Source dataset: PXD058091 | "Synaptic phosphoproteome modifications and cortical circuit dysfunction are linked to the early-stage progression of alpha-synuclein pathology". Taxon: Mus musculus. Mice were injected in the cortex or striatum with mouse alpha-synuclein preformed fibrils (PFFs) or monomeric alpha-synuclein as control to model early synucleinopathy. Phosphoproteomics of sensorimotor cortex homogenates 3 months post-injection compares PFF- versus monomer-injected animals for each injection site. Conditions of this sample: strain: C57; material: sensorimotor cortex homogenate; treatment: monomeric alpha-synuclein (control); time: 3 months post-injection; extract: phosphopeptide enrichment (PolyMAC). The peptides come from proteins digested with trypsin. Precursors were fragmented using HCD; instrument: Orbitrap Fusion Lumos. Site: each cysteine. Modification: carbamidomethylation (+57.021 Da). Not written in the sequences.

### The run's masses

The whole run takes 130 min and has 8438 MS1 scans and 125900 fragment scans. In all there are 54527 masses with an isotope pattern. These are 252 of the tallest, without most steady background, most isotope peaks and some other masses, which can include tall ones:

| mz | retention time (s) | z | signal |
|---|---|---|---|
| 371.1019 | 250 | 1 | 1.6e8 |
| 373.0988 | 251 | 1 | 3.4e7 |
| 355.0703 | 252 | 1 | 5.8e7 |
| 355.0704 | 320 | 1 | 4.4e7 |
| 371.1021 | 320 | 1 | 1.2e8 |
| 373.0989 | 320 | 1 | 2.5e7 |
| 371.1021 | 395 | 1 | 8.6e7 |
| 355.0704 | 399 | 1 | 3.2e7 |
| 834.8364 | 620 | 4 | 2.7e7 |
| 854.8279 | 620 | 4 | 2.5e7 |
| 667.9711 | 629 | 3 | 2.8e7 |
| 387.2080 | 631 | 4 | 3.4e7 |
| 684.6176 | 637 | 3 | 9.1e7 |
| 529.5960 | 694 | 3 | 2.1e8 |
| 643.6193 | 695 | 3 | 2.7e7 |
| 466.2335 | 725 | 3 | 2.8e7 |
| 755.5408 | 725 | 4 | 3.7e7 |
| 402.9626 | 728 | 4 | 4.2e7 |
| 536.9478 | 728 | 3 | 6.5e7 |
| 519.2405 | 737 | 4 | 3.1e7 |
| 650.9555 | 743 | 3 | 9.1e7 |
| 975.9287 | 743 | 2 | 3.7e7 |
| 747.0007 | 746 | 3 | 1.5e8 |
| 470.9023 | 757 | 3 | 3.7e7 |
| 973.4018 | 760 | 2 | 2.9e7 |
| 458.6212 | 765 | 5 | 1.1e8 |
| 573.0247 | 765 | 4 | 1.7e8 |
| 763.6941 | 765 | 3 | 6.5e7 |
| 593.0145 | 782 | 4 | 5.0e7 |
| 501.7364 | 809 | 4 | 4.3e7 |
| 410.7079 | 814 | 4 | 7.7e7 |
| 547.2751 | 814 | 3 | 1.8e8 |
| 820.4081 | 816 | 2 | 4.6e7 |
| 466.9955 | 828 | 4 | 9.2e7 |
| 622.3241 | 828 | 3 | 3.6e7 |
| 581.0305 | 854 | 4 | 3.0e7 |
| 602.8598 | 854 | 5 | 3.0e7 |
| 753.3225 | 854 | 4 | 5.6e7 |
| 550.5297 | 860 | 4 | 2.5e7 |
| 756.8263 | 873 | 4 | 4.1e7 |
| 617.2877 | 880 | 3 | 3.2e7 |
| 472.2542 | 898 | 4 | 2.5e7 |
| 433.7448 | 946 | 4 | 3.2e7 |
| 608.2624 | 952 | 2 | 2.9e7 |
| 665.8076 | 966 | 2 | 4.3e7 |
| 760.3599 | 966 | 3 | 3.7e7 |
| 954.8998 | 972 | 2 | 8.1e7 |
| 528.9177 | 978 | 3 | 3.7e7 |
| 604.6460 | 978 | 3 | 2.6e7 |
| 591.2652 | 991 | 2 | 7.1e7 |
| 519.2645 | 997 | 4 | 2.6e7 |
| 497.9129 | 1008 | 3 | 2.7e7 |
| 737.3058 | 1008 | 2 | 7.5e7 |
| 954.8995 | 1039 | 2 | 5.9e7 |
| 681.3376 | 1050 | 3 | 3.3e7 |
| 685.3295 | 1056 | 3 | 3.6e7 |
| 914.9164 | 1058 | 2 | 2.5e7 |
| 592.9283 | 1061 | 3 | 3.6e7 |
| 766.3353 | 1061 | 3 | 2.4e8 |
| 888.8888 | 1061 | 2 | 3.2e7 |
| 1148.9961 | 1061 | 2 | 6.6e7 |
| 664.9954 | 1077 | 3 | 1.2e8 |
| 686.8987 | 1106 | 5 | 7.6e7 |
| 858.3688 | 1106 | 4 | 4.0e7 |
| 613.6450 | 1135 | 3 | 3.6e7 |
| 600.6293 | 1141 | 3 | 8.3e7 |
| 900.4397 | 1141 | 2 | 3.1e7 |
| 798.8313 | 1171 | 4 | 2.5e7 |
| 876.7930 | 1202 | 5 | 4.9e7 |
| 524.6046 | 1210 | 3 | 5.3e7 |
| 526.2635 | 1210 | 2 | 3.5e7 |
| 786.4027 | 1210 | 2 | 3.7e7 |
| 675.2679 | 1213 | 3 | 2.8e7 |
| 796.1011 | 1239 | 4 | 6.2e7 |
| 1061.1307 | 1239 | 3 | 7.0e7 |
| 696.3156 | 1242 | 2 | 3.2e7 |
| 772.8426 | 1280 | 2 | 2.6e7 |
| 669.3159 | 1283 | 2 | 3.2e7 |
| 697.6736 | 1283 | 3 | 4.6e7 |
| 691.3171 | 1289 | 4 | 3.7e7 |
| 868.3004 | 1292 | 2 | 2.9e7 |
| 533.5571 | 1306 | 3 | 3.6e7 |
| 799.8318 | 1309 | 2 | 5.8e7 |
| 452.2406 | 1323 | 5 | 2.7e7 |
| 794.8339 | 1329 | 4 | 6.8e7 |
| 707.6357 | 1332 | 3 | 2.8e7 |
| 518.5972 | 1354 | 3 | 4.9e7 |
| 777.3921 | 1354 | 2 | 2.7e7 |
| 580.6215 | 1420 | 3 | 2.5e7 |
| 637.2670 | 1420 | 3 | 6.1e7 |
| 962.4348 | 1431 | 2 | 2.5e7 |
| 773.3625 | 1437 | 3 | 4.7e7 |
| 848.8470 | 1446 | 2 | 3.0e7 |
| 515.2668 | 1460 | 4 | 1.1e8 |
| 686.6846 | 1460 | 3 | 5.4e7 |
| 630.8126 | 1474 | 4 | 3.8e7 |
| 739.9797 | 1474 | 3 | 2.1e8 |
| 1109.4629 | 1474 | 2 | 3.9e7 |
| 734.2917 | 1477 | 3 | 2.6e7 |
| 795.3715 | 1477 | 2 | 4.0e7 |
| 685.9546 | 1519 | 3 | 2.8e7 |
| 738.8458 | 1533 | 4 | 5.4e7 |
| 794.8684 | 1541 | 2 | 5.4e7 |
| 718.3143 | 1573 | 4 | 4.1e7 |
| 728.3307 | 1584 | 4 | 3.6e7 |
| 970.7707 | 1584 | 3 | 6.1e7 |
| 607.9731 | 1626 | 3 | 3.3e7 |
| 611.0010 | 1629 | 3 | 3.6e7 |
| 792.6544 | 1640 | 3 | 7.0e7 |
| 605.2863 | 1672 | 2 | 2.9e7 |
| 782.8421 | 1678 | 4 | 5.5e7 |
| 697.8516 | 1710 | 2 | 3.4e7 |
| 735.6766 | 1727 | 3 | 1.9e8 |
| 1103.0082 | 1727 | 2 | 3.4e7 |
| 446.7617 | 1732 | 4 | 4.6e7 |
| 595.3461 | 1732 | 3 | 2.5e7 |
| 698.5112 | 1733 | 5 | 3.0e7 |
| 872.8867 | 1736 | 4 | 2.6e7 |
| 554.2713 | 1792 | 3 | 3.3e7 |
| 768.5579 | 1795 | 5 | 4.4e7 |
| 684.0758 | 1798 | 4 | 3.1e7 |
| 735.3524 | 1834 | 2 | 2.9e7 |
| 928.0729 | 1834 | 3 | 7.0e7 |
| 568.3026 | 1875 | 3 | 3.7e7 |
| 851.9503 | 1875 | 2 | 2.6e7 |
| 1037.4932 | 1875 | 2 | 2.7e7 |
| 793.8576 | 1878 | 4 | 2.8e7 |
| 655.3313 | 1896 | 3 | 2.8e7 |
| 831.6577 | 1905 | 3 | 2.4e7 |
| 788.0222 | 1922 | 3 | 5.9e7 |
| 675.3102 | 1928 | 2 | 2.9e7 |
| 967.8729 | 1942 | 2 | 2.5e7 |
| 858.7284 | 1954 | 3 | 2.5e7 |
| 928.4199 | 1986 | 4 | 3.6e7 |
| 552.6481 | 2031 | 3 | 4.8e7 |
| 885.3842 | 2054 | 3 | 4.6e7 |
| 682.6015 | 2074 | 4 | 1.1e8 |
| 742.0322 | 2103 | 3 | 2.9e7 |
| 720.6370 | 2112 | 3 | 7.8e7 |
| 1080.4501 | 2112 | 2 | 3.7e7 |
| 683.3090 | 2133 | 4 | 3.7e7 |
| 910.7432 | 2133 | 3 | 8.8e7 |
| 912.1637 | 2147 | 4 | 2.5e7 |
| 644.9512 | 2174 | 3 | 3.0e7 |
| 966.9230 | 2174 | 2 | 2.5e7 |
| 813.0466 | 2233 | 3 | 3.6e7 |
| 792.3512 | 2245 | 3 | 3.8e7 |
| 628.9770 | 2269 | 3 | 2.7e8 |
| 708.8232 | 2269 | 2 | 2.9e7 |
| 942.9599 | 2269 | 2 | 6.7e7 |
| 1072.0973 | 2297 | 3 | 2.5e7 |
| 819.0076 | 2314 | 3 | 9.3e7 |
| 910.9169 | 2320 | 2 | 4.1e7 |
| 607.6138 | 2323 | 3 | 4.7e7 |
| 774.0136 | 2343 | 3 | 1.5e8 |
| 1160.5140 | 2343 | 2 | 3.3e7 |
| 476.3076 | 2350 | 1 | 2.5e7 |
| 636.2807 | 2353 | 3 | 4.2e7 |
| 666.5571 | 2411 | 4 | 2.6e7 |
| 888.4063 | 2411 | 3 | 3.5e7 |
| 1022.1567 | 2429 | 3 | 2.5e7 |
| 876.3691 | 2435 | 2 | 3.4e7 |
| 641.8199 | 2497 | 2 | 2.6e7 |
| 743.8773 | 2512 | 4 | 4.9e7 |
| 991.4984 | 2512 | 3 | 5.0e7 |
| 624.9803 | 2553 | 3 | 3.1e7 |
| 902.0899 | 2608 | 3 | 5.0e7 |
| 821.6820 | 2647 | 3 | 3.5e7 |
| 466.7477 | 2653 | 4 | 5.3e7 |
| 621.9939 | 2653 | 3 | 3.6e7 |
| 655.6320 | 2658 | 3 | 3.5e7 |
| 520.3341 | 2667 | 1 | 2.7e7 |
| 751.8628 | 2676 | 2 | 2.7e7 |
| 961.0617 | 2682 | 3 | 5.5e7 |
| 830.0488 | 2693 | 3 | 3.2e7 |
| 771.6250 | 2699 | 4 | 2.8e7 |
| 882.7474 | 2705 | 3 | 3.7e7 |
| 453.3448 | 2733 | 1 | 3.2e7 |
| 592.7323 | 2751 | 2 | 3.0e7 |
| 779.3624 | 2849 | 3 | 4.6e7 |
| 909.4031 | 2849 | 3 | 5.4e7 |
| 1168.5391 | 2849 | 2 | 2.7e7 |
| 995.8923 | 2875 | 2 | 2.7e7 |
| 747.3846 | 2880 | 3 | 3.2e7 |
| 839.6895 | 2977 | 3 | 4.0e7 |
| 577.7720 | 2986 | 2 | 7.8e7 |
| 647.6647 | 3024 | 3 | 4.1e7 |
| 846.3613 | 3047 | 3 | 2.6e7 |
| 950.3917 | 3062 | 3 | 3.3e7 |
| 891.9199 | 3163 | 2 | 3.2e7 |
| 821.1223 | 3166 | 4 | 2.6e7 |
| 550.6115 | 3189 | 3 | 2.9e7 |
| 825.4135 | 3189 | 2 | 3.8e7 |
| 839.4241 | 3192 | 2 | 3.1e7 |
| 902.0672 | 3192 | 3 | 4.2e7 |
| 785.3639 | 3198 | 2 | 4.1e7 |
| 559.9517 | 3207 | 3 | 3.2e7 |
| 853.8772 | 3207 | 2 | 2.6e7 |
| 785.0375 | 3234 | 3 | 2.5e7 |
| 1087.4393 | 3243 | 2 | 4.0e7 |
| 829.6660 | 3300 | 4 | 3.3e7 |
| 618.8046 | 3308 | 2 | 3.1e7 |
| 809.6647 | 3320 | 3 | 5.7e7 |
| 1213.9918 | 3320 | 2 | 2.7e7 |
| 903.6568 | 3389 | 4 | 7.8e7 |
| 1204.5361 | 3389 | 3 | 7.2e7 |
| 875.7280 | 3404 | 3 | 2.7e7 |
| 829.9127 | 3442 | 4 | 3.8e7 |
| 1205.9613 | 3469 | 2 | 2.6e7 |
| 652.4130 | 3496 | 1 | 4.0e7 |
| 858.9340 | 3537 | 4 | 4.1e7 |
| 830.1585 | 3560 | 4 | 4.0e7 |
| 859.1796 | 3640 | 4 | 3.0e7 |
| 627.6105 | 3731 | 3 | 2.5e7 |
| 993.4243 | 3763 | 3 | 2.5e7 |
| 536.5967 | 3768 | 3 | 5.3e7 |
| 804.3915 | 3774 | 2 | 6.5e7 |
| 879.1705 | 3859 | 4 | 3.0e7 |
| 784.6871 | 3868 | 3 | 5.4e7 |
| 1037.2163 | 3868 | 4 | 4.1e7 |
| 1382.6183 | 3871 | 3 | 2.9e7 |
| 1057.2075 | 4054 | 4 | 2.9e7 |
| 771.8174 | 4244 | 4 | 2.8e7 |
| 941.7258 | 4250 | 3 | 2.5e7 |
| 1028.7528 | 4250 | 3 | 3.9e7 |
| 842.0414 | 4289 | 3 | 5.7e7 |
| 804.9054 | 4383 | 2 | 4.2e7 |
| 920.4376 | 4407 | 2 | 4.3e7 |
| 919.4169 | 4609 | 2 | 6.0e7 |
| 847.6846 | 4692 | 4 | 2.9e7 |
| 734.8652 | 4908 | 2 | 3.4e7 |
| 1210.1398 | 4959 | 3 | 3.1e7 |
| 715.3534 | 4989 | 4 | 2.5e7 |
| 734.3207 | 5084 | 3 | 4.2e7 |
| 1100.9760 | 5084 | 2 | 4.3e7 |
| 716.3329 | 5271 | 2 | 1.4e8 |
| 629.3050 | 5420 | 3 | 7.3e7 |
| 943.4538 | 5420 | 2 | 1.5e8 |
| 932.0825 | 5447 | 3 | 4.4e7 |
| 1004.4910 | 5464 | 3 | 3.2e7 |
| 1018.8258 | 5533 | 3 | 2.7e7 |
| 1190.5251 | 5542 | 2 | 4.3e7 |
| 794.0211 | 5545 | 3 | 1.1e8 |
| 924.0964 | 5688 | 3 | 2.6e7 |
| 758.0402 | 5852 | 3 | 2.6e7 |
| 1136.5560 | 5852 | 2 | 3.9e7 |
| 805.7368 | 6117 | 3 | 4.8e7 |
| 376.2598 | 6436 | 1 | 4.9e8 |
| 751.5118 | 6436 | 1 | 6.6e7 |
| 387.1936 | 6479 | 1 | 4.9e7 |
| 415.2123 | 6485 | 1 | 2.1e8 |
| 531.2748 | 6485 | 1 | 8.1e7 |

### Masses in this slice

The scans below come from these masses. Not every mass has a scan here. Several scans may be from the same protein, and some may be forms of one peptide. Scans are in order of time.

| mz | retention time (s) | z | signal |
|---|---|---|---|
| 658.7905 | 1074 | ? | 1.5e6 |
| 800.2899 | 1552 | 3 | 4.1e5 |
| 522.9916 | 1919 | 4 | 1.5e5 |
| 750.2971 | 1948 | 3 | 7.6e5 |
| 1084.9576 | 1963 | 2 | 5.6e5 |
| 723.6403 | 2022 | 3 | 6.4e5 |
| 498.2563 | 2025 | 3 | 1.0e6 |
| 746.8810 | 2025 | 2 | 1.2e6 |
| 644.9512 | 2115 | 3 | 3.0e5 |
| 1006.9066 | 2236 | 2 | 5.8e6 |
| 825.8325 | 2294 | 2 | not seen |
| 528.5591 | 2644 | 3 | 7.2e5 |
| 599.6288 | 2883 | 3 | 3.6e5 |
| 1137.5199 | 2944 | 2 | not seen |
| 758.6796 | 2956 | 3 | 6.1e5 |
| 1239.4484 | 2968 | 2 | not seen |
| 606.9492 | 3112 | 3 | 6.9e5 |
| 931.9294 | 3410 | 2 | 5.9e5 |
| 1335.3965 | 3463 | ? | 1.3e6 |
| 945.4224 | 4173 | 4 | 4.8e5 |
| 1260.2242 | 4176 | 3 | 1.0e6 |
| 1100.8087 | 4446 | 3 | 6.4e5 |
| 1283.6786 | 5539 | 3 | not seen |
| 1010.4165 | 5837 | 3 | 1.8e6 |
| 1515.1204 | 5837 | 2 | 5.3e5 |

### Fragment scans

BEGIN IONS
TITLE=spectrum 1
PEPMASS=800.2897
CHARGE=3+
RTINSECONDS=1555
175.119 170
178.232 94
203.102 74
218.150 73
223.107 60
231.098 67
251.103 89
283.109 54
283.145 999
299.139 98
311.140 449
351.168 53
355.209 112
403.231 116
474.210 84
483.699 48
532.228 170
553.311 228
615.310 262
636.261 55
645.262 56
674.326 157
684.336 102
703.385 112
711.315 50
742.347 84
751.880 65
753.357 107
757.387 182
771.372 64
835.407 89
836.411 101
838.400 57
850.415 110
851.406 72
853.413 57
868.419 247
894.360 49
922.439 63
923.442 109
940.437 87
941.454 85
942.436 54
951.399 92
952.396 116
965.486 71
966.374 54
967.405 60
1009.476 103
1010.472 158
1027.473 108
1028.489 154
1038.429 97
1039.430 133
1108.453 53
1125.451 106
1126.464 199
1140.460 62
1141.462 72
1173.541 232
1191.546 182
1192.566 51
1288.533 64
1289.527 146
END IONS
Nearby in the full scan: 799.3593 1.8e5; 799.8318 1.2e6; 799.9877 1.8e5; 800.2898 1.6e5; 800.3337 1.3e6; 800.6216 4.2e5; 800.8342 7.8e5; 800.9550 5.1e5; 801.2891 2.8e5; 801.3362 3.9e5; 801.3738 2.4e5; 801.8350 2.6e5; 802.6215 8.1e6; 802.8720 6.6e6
Matched peaks:
175.119 y(1)
403.231 y(3)
615.310 y(5)
966.374 y(8)
483.699 y(8)(2+)
532.228 y(9)(2+)
231.098 b(2)
684.336 y(6)-H3PO4
771.372 y(7)-H3PO4
868.419 y(8)-H3PO4
965.486 y(9)-H3PO4
203.102 a(2)
Peptide call: TEARS[Phospho]S[Phospho]DEENGPPSS[Phospho]PDLDR
Probability: 70%
Competing matches: T[Phospho]EARSS[Phospho]DEENGPPSS[Phospho]PDLDR, 5%; T[Phospho]EARS[Phospho]SDEENGPPSS[Phospho]PDLDR, 5%
The site of the modification is ambiguous.

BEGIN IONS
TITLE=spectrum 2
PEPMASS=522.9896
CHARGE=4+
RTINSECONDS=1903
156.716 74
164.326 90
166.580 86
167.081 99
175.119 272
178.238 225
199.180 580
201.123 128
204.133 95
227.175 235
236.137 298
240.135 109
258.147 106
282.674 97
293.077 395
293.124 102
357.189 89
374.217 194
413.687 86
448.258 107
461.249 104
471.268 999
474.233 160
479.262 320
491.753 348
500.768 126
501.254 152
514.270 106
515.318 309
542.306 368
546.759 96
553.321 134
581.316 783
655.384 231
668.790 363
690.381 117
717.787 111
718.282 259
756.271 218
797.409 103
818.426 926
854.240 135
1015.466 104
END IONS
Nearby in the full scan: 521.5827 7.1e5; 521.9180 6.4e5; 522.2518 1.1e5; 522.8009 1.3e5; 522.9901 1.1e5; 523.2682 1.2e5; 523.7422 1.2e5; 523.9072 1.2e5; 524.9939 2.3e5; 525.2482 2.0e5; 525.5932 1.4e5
Matched peaks:
175.119 y(1)
374.217 y(3)
471.268 y(4)
236.137 y(4)(2+)
542.306 y(5)
655.384 y(6)
581.316 b(5)
717.787 b(12)(2+)
357.189 y(3)-NH3
546.759 b(10)-H3PO4(2+)
668.790 b(12)-H3PO4(2+)
553.321 a(5)
240.135 internal APA
Peptide call: RHSSLPTES[Phospho]DEDIAPAQR
Probability: 55%
Competing matches: RHSSLPT[Phospho]ESDEDIAPAQR, 35%
The site of the modification is ambiguous.

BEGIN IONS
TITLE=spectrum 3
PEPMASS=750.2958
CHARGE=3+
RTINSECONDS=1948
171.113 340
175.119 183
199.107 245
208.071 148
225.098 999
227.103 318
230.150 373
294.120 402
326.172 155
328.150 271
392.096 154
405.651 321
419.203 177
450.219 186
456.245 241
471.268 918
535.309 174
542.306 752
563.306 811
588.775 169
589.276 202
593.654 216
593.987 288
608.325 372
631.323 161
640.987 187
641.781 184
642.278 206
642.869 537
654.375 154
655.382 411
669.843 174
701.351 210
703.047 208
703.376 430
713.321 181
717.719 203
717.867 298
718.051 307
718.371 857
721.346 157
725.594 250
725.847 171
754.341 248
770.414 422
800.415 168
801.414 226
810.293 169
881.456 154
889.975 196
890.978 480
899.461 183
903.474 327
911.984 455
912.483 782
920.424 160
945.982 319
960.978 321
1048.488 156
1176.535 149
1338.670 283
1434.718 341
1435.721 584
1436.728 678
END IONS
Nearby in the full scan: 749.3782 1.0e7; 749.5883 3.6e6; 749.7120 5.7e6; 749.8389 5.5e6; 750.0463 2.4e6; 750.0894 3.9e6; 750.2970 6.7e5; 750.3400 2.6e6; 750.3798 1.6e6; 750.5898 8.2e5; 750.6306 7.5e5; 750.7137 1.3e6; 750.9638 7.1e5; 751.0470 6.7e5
Matched peaks:
175.119 y(1)
471.268 y(4)
542.306 y(5)
655.382 y(6)
770.414 y(7)
899.461 y(8)
881.456 y(8)-H2O
450.219 b(4)-H3PO4
563.306 b(5)-H3PO4
Peptide call: RHSS[Phospho]LPT[Phospho]ES[Phospho]DEDIAPAQR
Probability: 55%
Competing matches: RHS[Phospho]SLPT[Phospho]ES[Phospho]DEDIAPAQR, 30%
The site of the modification is ambiguous.

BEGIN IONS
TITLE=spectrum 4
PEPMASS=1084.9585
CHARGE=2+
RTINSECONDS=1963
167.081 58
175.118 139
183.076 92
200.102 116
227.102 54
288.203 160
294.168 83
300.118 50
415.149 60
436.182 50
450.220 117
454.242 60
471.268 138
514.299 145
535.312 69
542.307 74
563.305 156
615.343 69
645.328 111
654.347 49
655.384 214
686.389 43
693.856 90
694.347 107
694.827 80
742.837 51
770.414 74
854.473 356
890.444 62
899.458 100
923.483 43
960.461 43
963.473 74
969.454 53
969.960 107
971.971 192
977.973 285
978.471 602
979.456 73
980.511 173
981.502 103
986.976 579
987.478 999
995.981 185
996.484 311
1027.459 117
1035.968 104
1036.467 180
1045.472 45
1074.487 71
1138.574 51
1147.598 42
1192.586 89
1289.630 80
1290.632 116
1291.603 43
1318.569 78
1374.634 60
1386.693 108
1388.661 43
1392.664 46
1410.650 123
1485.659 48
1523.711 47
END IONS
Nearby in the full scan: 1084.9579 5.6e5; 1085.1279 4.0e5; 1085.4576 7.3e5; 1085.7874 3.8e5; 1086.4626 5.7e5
Matched peaks:
175.118 y(1)
471.268 y(4)
542.307 y(5)
655.384 y(6)
770.414 y(7)
899.458 y(8)
294.168 b(2)
454.242 y(4)-NH3
996.484 y(9)-H2O
1410.650 y(13)-H3PO4
450.220 b(4)-H3PO4
563.305 b(5)-H3PO4
890.444 b(8)-H3PO4
1035.968 precursor-H3PO4(2+)
1036.467 precursor-H3PO4(2+) M+1
Peptide call: RHSS[Phospho]LPTES[Phospho]DEDIAPAQR
Probability: 60%
Competing matches: RHS[Phospho]SLPTES[Phospho]DEDIAPAQR, 30%
The site of the modification is ambiguous.

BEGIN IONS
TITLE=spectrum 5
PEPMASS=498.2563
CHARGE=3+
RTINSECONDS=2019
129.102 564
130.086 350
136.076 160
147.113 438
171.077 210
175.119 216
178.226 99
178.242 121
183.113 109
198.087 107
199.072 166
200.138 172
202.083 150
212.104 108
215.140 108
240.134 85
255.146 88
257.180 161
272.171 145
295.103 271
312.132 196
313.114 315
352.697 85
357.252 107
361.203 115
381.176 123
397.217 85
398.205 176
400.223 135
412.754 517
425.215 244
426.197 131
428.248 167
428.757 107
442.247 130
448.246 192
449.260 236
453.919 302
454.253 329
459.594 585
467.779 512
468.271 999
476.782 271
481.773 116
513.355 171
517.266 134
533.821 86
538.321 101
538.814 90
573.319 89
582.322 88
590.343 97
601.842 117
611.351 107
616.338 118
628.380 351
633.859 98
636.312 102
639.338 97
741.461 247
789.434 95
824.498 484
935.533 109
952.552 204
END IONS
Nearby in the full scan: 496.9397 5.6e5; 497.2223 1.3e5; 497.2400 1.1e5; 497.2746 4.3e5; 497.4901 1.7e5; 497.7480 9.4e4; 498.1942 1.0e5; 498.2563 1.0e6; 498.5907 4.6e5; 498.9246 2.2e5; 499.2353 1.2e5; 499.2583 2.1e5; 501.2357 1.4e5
Matched peaks:
147.113 y(1)
357.252 y(3)
513.355 y(4)
257.180 y(4)(2+)
628.380 y(5)
741.461 y(6)
582.322 y(9)(2+)
639.338 y(10)(2+)
129.102 y(1)-H2O
130.086 y(1)-NH3
611.351 y(5)-NH3
824.498 y(7)-H3PO4
412.754 y(7)-H3PO4(2+)
952.552 y(8)-H3PO4
476.782 y(8)-H3PO4(2+)
517.266 y(8)-NH3(2+)
590.343 y(10)-H3PO4(2+)
633.859 y(11)-H3PO4(2+)
198.087 b(2)-H2O
199.072 b(2)-NH3
312.132 b(3)-H2O
313.114 b(3)-NH3
425.215 b(4)-H2O
426.197 b(4)-NH3
Peptide call: QSNIQT[Phospho]LDRPIK
Probability: 99%
Competing matches: none in contention

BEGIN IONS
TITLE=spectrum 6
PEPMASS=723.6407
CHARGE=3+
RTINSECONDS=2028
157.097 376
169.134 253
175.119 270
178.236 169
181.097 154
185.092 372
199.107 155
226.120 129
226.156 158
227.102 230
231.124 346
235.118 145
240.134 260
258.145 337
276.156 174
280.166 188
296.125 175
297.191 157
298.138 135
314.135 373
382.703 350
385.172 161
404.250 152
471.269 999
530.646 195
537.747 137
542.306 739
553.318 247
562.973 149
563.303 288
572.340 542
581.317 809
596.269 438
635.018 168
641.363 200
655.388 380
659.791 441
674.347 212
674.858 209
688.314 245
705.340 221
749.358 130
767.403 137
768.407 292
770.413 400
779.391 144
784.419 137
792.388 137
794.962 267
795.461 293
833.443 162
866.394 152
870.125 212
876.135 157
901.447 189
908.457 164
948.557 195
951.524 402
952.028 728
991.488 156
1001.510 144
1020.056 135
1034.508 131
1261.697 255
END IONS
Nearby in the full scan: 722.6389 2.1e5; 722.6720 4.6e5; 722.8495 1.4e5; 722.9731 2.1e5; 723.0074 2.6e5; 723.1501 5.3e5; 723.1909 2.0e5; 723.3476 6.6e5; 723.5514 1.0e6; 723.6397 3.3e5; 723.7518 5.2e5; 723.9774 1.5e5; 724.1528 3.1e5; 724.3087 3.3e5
Matched peaks:
175.119 y(1)
471.269 y(4)
542.306 y(5)
655.388 y(6)
770.413 y(7)
581.317 b(5)
276.156 b(2)-H2O
563.303 b(5)-H2O
553.318 a(5)
240.134 internal APA
Peptide call: RHSSLPT[Phospho]ES[Phospho]DEDIAPAQR
Probability: 80%
Competing matches: none in contention

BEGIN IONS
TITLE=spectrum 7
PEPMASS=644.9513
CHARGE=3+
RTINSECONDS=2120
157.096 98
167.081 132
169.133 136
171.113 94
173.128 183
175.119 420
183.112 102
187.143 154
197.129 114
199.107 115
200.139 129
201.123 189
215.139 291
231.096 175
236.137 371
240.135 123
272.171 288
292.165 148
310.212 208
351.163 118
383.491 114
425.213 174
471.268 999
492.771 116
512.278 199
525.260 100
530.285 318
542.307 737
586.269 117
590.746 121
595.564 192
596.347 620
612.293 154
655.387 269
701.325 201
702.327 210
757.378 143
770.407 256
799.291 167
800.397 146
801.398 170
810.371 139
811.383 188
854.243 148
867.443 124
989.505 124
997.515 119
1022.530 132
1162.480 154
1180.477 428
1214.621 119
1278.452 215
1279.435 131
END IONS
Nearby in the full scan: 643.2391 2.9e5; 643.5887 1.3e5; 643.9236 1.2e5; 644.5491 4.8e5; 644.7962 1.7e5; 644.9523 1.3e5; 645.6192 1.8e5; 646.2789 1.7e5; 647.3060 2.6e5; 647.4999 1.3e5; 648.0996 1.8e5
Matched peaks:
175.119 y(1)
471.268 y(4)
236.137 y(4)(2+)
542.307 y(5)
655.387 y(6)
770.407 y(7)
425.213 b(4)
1278.452 b(11)
1180.477 b(11)-H3PO4
590.746 b(11)-H3PO4(2+)
612.293 precursor-H3PO4(3+)
240.135 internal APA
Peptide call: HSSLPTES[Phospho]DEDIAPAQR
Probability: 50%
Competing matches: HSSLPT[Phospho]ESDEDIAPAQR, 35%
The site of the modification is ambiguous.

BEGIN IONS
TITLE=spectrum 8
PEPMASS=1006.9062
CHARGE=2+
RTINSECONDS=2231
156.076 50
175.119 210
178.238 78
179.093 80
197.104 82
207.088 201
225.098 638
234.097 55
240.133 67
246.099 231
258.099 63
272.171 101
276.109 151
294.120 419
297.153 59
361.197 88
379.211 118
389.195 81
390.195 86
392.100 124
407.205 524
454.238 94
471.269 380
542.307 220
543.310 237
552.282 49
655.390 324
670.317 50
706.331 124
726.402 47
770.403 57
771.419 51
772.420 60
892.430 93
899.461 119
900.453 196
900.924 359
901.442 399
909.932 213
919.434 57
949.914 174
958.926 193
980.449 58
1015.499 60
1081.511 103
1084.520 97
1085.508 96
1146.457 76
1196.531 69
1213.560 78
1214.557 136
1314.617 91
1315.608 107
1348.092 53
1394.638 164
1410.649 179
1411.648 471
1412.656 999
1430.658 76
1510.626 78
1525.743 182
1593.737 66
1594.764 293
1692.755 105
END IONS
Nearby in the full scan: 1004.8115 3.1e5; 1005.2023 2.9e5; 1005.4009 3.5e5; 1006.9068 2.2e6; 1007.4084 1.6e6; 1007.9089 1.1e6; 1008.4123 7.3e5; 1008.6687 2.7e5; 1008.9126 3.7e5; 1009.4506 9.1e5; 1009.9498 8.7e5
Matched peaks:
175.119 y(1)
471.269 y(4)
542.307 y(5)
655.390 y(6)
899.461 y(8)
225.098 b(2)
392.100 b(3)
454.238 y(4)-NH3
1410.649 y(13)-H3PO4
207.088 b(2)-H2O
294.120 b(3)-H3PO4
407.205 b(4)-H3PO4
197.104 a(2)
240.133 internal APA
Peptide call: HSS[Phospho]LPTES[Phospho]DEDIAPAQR
Probability: 55%
Competing matches: HSS[Phospho]LPT[Phospho]ESDEDIAPAQR, 40%
The site of the modification is ambiguous.

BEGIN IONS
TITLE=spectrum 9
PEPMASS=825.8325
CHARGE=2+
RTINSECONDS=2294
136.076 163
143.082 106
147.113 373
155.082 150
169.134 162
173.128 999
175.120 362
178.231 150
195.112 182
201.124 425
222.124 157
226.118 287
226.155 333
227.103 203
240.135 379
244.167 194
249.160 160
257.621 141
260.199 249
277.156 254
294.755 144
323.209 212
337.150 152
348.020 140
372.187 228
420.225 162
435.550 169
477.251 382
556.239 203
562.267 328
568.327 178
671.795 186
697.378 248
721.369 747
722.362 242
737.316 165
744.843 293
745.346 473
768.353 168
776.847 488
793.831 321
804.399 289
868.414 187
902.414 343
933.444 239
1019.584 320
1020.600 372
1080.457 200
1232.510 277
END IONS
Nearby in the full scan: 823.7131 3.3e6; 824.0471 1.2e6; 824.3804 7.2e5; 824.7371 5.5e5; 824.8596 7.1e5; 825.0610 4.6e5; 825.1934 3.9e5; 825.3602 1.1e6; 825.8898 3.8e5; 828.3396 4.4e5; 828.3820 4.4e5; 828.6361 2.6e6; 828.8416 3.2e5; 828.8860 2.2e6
Matched peaks:
147.113 y(1)
260.199 y(2)
420.225 y(3)
477.251 y(4)
721.369 y(6)
868.414 y(7)
372.187 b(3)
933.444 y(8)-CH4SO
240.135 b(2)-NH3
556.239 b(5)-H3PO4
776.847 precursor-H3PO4(2+)
793.831 precursor-CH4SO(2+)
Peptide call: KQDS[Phospho]DEM[Oxidation]PFGCIK
Probability: 99%
Competing matches: none in contention

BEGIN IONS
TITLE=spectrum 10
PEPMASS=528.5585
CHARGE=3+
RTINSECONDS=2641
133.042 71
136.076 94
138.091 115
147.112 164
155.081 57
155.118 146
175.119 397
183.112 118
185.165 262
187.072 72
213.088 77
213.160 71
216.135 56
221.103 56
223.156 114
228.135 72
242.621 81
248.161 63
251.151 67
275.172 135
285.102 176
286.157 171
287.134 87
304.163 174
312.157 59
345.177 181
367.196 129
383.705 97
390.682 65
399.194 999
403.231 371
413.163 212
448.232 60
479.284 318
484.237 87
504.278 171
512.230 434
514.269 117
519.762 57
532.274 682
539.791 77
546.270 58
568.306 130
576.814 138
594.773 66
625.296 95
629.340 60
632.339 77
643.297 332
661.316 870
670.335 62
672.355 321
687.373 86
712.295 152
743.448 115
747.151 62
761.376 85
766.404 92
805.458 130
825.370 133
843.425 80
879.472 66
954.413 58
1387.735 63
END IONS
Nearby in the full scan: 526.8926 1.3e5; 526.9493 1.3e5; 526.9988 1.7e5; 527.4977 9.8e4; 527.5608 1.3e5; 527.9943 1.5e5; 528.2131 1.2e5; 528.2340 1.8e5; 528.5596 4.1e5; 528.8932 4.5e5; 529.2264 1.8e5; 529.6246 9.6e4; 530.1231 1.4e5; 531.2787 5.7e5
Matched peaks:
175.119 y(1)
304.163 y(2)
403.231 y(3)
532.274 y(4)
661.316 y(5)
285.102 b(2)
413.163 b(3)
512.230 b(4)
287.134 y(2)-NH3
514.269 y(4)-H2O
843.425 y(7)-H3PO4
221.103 b(2)-CH4SO
448.232 b(4)-CH4SO
712.295 b(6)-H3PO4
825.370 b(7)-H3PO4
954.413 b(8)-H3PO4
484.237 a(4)
228.135 internal QV
Peptide call: M[Oxidation]HQVMS[Phospho]IEEVER
Probability: 99%
Competing matches: none in contention

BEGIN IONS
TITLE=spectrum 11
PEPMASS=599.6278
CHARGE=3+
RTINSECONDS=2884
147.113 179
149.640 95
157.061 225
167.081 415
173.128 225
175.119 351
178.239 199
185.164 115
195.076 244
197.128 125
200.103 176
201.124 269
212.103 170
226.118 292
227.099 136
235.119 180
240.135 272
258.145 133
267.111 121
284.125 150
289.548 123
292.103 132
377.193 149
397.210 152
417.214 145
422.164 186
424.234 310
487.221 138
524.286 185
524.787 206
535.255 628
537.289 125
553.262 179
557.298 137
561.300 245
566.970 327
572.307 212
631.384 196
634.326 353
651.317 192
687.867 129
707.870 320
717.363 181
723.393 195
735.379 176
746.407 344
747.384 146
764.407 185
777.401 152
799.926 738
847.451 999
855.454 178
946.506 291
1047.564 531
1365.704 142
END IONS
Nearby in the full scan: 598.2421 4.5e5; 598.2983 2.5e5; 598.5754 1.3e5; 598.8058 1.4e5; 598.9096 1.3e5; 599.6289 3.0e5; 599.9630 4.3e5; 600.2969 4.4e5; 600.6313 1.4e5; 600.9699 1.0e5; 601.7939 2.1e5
Matched peaks:
147.113 y(1)
631.384 y(5)
746.407 y(6)
847.451 y(7)
424.234 y(7)(2+)
946.506 y(8)
1047.564 y(9)
524.286 y(9)(2+)
687.867 y(12)(2+)
723.393 y(13)(2+)
258.145 y(2)-H2O
157.061 b(2)-H3PO4
553.262 b(6)-H3PO4
566.970 precursor-H3PO4(3+)
284.125 internal PAD
397.210 internal PADL
524.787 y(9)(2+) M+1
Peptide call: SS[Phospho]PADLVTVTDQKVEK
Probability: 70%
Competing matches: S[Phospho]SPADLVTVTDQKVEK, 30%
The site of the modification is ambiguous.

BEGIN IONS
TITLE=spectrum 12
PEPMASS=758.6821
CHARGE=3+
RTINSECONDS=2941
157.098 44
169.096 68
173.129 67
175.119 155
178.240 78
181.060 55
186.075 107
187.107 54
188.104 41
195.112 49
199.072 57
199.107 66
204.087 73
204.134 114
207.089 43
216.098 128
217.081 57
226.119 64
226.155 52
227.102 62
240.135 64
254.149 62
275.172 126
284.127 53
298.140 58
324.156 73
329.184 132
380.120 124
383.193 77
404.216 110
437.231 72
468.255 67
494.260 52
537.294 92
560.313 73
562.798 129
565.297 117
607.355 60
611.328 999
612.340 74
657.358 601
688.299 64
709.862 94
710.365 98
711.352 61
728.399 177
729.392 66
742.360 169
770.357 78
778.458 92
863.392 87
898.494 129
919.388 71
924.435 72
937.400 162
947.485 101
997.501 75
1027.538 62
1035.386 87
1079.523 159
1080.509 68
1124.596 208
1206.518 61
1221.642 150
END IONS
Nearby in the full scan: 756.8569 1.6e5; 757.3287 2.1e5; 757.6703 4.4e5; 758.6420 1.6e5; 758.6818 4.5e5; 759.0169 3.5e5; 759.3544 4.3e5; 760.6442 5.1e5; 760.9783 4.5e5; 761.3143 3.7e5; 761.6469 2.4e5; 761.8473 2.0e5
Matched peaks:
204.134 y(2)
275.172 y(3)
404.216 y(4)
560.313 y(6)
657.358 y(7)
329.184 y(7)(2+)
728.399 y(8)
898.494 y(10)
1027.538 y(11)
1124.596 y(12)
562.798 y(12)(2+)
1221.642 y(13)
611.328 y(13)(2+)
710.365 y(15)(2+)
216.098 b(2)
688.299 b(8)
187.107 y(2)-NH3
199.072 b(2)-NH3
1035.386 b(11)-H2O
188.104 a(2)
157.098 internal GV
169.096 internal AP
195.112 internal PP
199.107 internal PT
226.119 internal APG
227.102 internal PE
254.149 internal PGV
284.127 internal PEG
324.156 internal PPE
383.193 internal PGVE
494.260 internal PPEGL
565.297 internal PPEGLA
Peptide call: SQGGGDSVS[Phospho]PTPPEGLAPGVEAGK
Probability: 90%
Competing matches: SQGGGDS[Phospho]VSPTPPEGLAPGVEAGK, 5%
The site of the modification is ambiguous.

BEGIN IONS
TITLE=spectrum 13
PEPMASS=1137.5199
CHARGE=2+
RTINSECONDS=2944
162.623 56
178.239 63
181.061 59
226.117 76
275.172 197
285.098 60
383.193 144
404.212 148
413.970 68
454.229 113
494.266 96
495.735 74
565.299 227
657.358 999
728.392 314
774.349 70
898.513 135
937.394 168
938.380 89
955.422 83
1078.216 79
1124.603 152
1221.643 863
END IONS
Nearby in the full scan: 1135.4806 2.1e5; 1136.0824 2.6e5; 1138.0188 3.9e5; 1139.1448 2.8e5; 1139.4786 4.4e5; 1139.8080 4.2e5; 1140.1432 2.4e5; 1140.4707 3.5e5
The same neutral mass as scan 12, at another charge and at about the same time. The peaks in common include scan 12's y(3), y(4), y(7), y(8), y(10), y(12) and y(13).
Matched peaks:
275.172 y(3)
404.212 y(4)
657.358 y(7)
728.392 y(8)
898.513 y(10)
1124.603 y(12)
1221.643 y(13)
955.422 b(11)-H3PO4
226.117 internal APG
383.193 internal PGVE
454.229 internal PGVEA
494.266 internal PPEGL
565.299 internal PPEGLA
Peptide call: SQGGGDSVS[Phospho]PTPPEGLAPGVEAGK
Probability: 60%
Competing matches: SQGGGDSVSPT[Phospho]PPEGLAPGVEAGK, 10%; SQGGGDS[Phospho]VSPTPPEGLAPGVEAGK, 10%; S[Phospho]QGGGDSVSPTPPEGLAPGVEAGK, 5%
The site of the modification is ambiguous.

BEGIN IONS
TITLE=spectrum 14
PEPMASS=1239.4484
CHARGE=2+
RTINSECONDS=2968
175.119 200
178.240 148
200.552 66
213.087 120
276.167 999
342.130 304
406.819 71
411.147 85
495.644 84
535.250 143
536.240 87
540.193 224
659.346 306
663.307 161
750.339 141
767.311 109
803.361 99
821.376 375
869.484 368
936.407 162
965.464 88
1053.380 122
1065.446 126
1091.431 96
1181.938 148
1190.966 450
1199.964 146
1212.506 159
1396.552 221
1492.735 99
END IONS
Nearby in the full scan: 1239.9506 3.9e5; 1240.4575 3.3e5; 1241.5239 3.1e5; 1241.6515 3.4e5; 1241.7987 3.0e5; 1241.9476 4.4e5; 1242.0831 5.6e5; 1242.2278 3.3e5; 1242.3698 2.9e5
Matched peaks:
175.119 y(1)
276.167 y(2)
535.250 y(5)
663.307 y(6)
750.339 y(7)
821.376 y(8)
936.407 y(9)
1065.446 y(10)
1212.506 y(11)
411.147 b(4)
540.193 b(5)
803.361 y(8)-H2O
1396.552 y(13)-H3PO4
767.311 y(14)-H3PO4(2+)
1091.431 y(19)-H3PO4(2+)
1053.380 b(9)-H3PO4
213.087 internal PD
342.130 internal PDE
Peptide call: [Gln->pyro-Glu]-QSPDEFCHS[Phospho]DFEDASQGSDTR
Probability: 99%
Competing matches: none in contention

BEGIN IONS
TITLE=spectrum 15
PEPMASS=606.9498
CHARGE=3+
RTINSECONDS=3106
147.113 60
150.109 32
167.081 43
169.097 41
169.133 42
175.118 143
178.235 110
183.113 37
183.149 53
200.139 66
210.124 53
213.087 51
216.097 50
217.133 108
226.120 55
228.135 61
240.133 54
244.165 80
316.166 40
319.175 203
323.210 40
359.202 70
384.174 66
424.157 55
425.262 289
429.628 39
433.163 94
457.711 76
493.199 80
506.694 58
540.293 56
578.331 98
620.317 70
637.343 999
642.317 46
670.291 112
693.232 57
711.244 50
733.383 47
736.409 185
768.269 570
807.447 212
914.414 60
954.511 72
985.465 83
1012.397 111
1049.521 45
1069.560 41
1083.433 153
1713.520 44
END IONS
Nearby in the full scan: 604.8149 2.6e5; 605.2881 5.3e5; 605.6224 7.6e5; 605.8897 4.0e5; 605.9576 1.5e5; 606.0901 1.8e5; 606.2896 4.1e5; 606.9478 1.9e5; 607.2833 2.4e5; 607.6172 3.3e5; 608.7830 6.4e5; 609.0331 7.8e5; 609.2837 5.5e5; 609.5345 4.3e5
Matched peaks:
175.118 y(1)
425.262 y(3)
540.293 y(4)
637.343 y(5)
319.175 y(5)(2+)
736.409 y(6)
807.447 y(7)
954.511 y(8)
711.244 b(6)
768.269 b(7)
433.163 b(8)(2+)
1012.397 b(9)
506.694 b(9)(2+)
1083.433 b(10)
620.317 y(5)-NH3
693.232 b(6)-H2O
670.291 b(7)-H3PO4
384.174 b(8)-H3PO4(2+)
424.157 b(8)-H2O(2+)
914.414 b(9)-H3PO4
457.711 b(9)-H3PO4(2+)
213.087 internal PD
216.097 internal SAG
226.120 internal AGP
316.166 internal PFA
Peptide call: RNS[Phospho]DSAGPFAVPDHLR
Probability: 75%
Competing matches: RNSDS[Phospho]AGPFAVPDHLR, 25%
The site of the modification is ambiguous.

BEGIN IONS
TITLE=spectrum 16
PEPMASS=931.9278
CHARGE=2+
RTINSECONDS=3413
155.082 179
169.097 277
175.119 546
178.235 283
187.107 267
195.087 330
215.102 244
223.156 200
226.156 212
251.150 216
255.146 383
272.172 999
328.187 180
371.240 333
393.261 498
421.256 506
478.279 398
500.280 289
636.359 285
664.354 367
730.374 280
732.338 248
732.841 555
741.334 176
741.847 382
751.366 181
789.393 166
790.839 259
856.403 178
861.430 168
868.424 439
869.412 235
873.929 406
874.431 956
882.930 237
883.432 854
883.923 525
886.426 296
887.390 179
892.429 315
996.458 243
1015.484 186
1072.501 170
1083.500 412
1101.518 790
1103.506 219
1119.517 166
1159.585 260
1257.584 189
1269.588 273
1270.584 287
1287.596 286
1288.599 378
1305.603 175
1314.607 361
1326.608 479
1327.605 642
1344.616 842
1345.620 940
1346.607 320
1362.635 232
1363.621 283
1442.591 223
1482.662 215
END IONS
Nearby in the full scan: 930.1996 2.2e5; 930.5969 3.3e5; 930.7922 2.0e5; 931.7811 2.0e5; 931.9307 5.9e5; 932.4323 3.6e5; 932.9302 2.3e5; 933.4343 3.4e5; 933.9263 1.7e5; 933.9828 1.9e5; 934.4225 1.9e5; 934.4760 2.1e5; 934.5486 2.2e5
Matched peaks:
175.119 y(1)
272.172 y(2)
371.240 y(3)
500.280 y(4)
730.374 y(6)
1442.591 y(12)
421.256 b(4)
478.279 b(5)
664.354 b(6)
255.146 y(2)-NH3
886.426 y(8)-H3PO4
1101.518 y(10)-H3PO4
1287.596 y(11)-H3PO4
1344.616 y(12)-H3PO4
741.334 y(13)-H3PO4(2+)
861.430 b(8)-H2O
393.261 a(4)
636.359 a(6)
882.930 precursor-H3PO4(2+)
1288.599 y(11)-H3PO4 M+1
1345.620 y(12)-H3PO4 M+1
Peptide call: GLLHGWSQSS[Phospho]TEEVPR
Probability: 55%
Competing matches: GLLHGWSQS[Phospho]STEEVPR, 35%; GLLHGWS[Phospho]QSSTEEVPR, 5%
The site of the modification is ambiguous.

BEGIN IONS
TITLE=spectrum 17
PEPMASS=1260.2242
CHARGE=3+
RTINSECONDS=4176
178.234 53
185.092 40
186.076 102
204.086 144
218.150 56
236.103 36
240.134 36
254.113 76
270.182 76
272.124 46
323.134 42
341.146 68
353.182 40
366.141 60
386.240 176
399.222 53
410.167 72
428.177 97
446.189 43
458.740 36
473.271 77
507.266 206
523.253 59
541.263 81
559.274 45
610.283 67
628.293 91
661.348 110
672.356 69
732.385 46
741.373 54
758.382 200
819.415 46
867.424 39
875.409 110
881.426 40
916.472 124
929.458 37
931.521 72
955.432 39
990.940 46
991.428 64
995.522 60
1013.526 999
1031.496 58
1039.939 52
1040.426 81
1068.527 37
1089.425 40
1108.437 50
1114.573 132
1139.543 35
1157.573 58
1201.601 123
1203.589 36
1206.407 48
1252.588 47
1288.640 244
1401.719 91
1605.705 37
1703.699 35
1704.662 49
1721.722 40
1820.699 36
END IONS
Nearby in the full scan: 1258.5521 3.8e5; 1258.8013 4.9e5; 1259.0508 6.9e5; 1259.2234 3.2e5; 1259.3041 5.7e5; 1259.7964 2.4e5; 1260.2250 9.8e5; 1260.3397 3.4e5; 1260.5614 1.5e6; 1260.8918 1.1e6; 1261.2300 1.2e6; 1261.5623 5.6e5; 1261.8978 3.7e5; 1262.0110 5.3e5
Matched peaks: no ion series assigned
Peptide call: no confident match

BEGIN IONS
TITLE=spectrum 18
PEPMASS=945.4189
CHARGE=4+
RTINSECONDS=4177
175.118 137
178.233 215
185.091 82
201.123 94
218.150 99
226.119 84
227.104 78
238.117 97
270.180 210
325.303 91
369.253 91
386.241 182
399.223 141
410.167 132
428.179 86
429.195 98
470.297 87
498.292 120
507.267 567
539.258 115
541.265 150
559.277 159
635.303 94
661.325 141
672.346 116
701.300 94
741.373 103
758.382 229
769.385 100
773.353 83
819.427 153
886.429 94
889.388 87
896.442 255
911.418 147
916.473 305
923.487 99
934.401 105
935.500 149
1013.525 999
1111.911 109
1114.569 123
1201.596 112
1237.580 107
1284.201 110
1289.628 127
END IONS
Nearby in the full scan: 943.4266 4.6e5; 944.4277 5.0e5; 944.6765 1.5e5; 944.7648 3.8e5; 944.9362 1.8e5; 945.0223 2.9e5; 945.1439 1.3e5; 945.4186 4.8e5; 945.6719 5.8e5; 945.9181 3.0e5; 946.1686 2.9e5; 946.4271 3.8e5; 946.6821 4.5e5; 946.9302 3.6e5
Matched peaks: no ion series assigned
Peptide call: not identified

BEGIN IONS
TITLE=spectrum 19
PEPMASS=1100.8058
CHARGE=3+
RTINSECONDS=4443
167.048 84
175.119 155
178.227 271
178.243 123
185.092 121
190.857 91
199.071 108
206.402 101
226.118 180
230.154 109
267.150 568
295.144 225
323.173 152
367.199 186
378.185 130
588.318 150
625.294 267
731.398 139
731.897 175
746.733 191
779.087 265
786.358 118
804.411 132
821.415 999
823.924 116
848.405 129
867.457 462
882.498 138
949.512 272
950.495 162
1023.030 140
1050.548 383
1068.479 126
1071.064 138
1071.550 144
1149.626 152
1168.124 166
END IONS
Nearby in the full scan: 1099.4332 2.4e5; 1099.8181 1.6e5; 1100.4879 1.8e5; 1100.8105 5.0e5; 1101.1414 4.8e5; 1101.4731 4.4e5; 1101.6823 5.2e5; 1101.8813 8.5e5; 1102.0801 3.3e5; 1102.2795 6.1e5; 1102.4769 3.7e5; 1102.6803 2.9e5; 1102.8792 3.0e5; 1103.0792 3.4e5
Matched peaks:
367.199 y(3)
625.294 y(6)
821.415 y(8)
949.512 y(9)
1050.548 y(10)
1149.626 y(11)
295.144 b(2)
823.924 y(16)-H3PO4(2+)
378.185 b(3)-H2O
267.150 a(2)
Peptide call: FFTTGS[Phospho]DSESESSLS[Phospho]GEELVTKPVSGNYGK isolated at M+1
Probability: 15%
Competing matches: FFTTGSDS[Phospho]ESESSLS[Phospho]GEELVTKPVSGNYGK isolated at M+1, 15%; FFTTGSDSES[Phospho]ESSLS[Phospho]GEELVTKPVSGNYGK isolated at M+1, 15%; FFTTGSDSESES[Phospho]SLS[Phospho]GEELVTKPVSGNYGK isolated at M+1, 10%
The site of the modification is ambiguous.

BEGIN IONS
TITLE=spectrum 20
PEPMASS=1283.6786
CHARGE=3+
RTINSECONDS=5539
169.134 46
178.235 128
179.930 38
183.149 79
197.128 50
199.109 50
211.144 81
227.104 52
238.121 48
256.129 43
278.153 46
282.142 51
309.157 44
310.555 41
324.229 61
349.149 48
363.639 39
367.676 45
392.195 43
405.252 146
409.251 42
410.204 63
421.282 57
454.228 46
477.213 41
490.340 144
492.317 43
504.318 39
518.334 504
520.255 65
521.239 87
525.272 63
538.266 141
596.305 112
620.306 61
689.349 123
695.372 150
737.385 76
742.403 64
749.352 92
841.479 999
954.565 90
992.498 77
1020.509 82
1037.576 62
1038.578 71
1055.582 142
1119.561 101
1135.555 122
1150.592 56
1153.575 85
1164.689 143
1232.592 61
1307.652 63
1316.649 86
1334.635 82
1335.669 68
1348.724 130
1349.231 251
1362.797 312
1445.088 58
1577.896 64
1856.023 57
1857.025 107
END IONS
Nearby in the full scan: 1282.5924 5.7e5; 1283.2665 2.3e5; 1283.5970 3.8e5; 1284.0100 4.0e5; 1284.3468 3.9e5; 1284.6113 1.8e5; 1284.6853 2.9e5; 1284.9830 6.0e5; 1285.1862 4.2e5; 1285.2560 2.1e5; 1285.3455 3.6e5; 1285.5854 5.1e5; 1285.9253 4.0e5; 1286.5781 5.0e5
Matched peaks:
841.479 y(9)
954.565 y(10)
1164.689 y(12)
1362.797 y(14)
1577.896 y(17)
1348.724 y(29)(2+)
1153.575 b(11)
238.121 b(3)-H3PO4
309.157 b(4)-H3PO4
410.204 b(5)-H3PO4
538.266 b(6)-H3PO4
1055.582 b(11)-H3PO4
1135.555 b(11)-H2O
1232.592 b(12)-H2O
256.129 internal TPG
324.229 internal PLL
405.252 internal PPPL
421.282 internal PPLL
454.228 internal PPSAT
518.334 internal PPPLL
1349.231 y(29)(2+) M+1
Peptide call: AS[Phospho]PATQPPPLLPPSTPGPDATVVGSAPTPLLPPSATAAVK
Probability: 50%
Competing matches: ASPAT[Phospho]QPPPLLPPSTPGPDATVVGSAPTPLLPPSATAAVK, 40%
The site of the modification is ambiguous.

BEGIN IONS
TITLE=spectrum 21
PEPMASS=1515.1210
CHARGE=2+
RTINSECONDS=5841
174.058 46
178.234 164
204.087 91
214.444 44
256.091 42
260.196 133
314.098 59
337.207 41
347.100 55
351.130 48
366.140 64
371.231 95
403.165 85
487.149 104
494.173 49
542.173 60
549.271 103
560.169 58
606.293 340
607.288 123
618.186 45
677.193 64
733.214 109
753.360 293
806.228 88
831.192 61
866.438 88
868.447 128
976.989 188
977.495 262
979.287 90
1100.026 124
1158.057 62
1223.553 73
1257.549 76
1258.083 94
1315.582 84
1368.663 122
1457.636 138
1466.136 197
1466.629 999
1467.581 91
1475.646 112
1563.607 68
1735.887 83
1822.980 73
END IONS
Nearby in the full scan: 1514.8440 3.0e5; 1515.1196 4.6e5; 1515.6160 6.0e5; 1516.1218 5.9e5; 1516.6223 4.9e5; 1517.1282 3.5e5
Matched peaks:
260.196 y(2)
549.271 y(4)
606.293 y(5)
753.360 y(6)
866.438 y(7)
1368.663 y(11)
976.989 y(16)(2+)
1100.026 y(18)(2+)
174.058 b(1)
831.192 b(6)
371.231 y(3)-H2O
487.149 b(4)-H3PO4
618.186 b(5)-H3PO4
733.214 b(6)-H3PO4
979.287 b(8)-H3PO4
1563.607 b(13)-H3PO4
1466.136 precursor-H3PO4(2+)
347.100 internal GCE
403.165 internal CEL
494.173 internal FGCE
977.495 y(16)(2+) M+1
Peptide call: [Acetyl]-MEDS[Phospho]MDMDMSPLRPQNYLFGCELK
Probability: 99%
Competing matches: none in contention

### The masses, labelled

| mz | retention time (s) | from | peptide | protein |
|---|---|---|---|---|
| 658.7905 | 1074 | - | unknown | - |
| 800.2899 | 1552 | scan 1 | TEARS[Phospho]S[Phospho]DEENGPPSS[Phospho]PDLDR (site uncertain) | Akt1s1 |
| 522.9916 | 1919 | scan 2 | RHSSLPTES[Phospho]DEDIAPAQR (site uncertain) | Ap3d1 |
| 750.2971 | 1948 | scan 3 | RHSS[Phospho]LPT[Phospho]ES[Phospho]DEDIAPAQR (site uncertain) | Ap3d1 |
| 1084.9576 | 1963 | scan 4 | RHSS[Phospho]LPTES[Phospho]DEDIAPAQR (site uncertain) | Ap3d1 |
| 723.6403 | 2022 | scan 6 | RHSSLPT[Phospho]ES[Phospho]DEDIAPAQR (uncertain) | Ap3d1, if the peptide is right |
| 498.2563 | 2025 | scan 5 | QSNIQT[Phospho]LDRPIK | Kctd16 |
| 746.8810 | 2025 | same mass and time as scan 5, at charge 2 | QSNIQT[Phospho]LDRPIK | Kctd16 |
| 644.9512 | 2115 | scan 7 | HSSLPTES[Phospho]DEDIAPAQR (site uncertain) | Ap3d1 |
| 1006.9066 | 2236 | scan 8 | HSS[Phospho]LPTES[Phospho]DEDIAPAQR (site uncertain) | Ap3d1 |
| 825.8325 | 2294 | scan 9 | KQDS[Phospho]DEM[Oxidation]PFGCIK | Ttc3 |
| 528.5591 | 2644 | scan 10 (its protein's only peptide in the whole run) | M[Oxidation]HQVMS[Phospho]IEEVER | Chmp6 (rests on one peptide) |
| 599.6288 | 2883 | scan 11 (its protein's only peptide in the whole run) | SS[Phospho]PADLVTVTDQKVEK (site uncertain) | Impa1 (rests on one peptide) |
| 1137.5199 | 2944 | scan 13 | SQGGGDSVS[Phospho]PTPPEGLAPGVEAGK (site uncertain) | Abr |
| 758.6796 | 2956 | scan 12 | SQGGGDSVS[Phospho]PTPPEGLAPGVEAGK (site uncertain) | Abr |
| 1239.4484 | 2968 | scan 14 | [Gln->pyro-Glu]-QSPDEFCHS[Phospho]DFEDASQGSDTR | Kctd16 |
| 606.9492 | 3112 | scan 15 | RNS[Phospho]DSAGPFAVPDHLR (site uncertain) | Ttc3 |
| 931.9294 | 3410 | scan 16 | GLLHGWSQSS[Phospho]TEEVPR (site uncertain) | Sorbs2 |
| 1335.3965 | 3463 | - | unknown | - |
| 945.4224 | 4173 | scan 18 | unknown | - |
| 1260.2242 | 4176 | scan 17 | unknown | - |
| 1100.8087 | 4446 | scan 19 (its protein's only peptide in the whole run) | FFTTGS[Phospho]DSESESSLS[Phospho]GEELVTKPVSGNYGK isolated at M+1 (only a guess) | Eif3c, if the peptide is right (rests on one peptide) |
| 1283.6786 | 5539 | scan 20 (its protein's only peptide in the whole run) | AS[Phospho]PATQPPPLLPPSTPGPDATVVGSAPTPLLPPSATAAVK (site uncertain) | Khdrbs1 (rests on one peptide) |
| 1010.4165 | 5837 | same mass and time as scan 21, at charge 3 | [Acetyl]-MEDS[Phospho]MDMDMSPLRPQNYLFGCELK | Npm1 |
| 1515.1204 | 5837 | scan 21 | [Acetyl]-MEDS[Phospho]MDMDMSPLRPQNYLFGCELK | Npm1 |

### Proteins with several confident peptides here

- Scans 2, 3, 4, 7 and 8: 2 peptides of AP-3 complex subunit delta-1 (Ap3d1, O54774). These scans cover residues 752-769 of its 1199 residues. Scan 6 may belong here too.
- Scans 5 and 14: 2 peptides of BTB/POZ domain-containing protein KCTD16 (Kctd16, Q5DTY9). These scans cover residues 129-149 and 335-346 of its 427 residues.
- Scans 9 and 15: 2 peptides of E3 ubiquitin-protein ligase TTC3 (Ttc3, O88196). These scans cover residues 1006-1018 and 1058-1073 of its 1979 residues.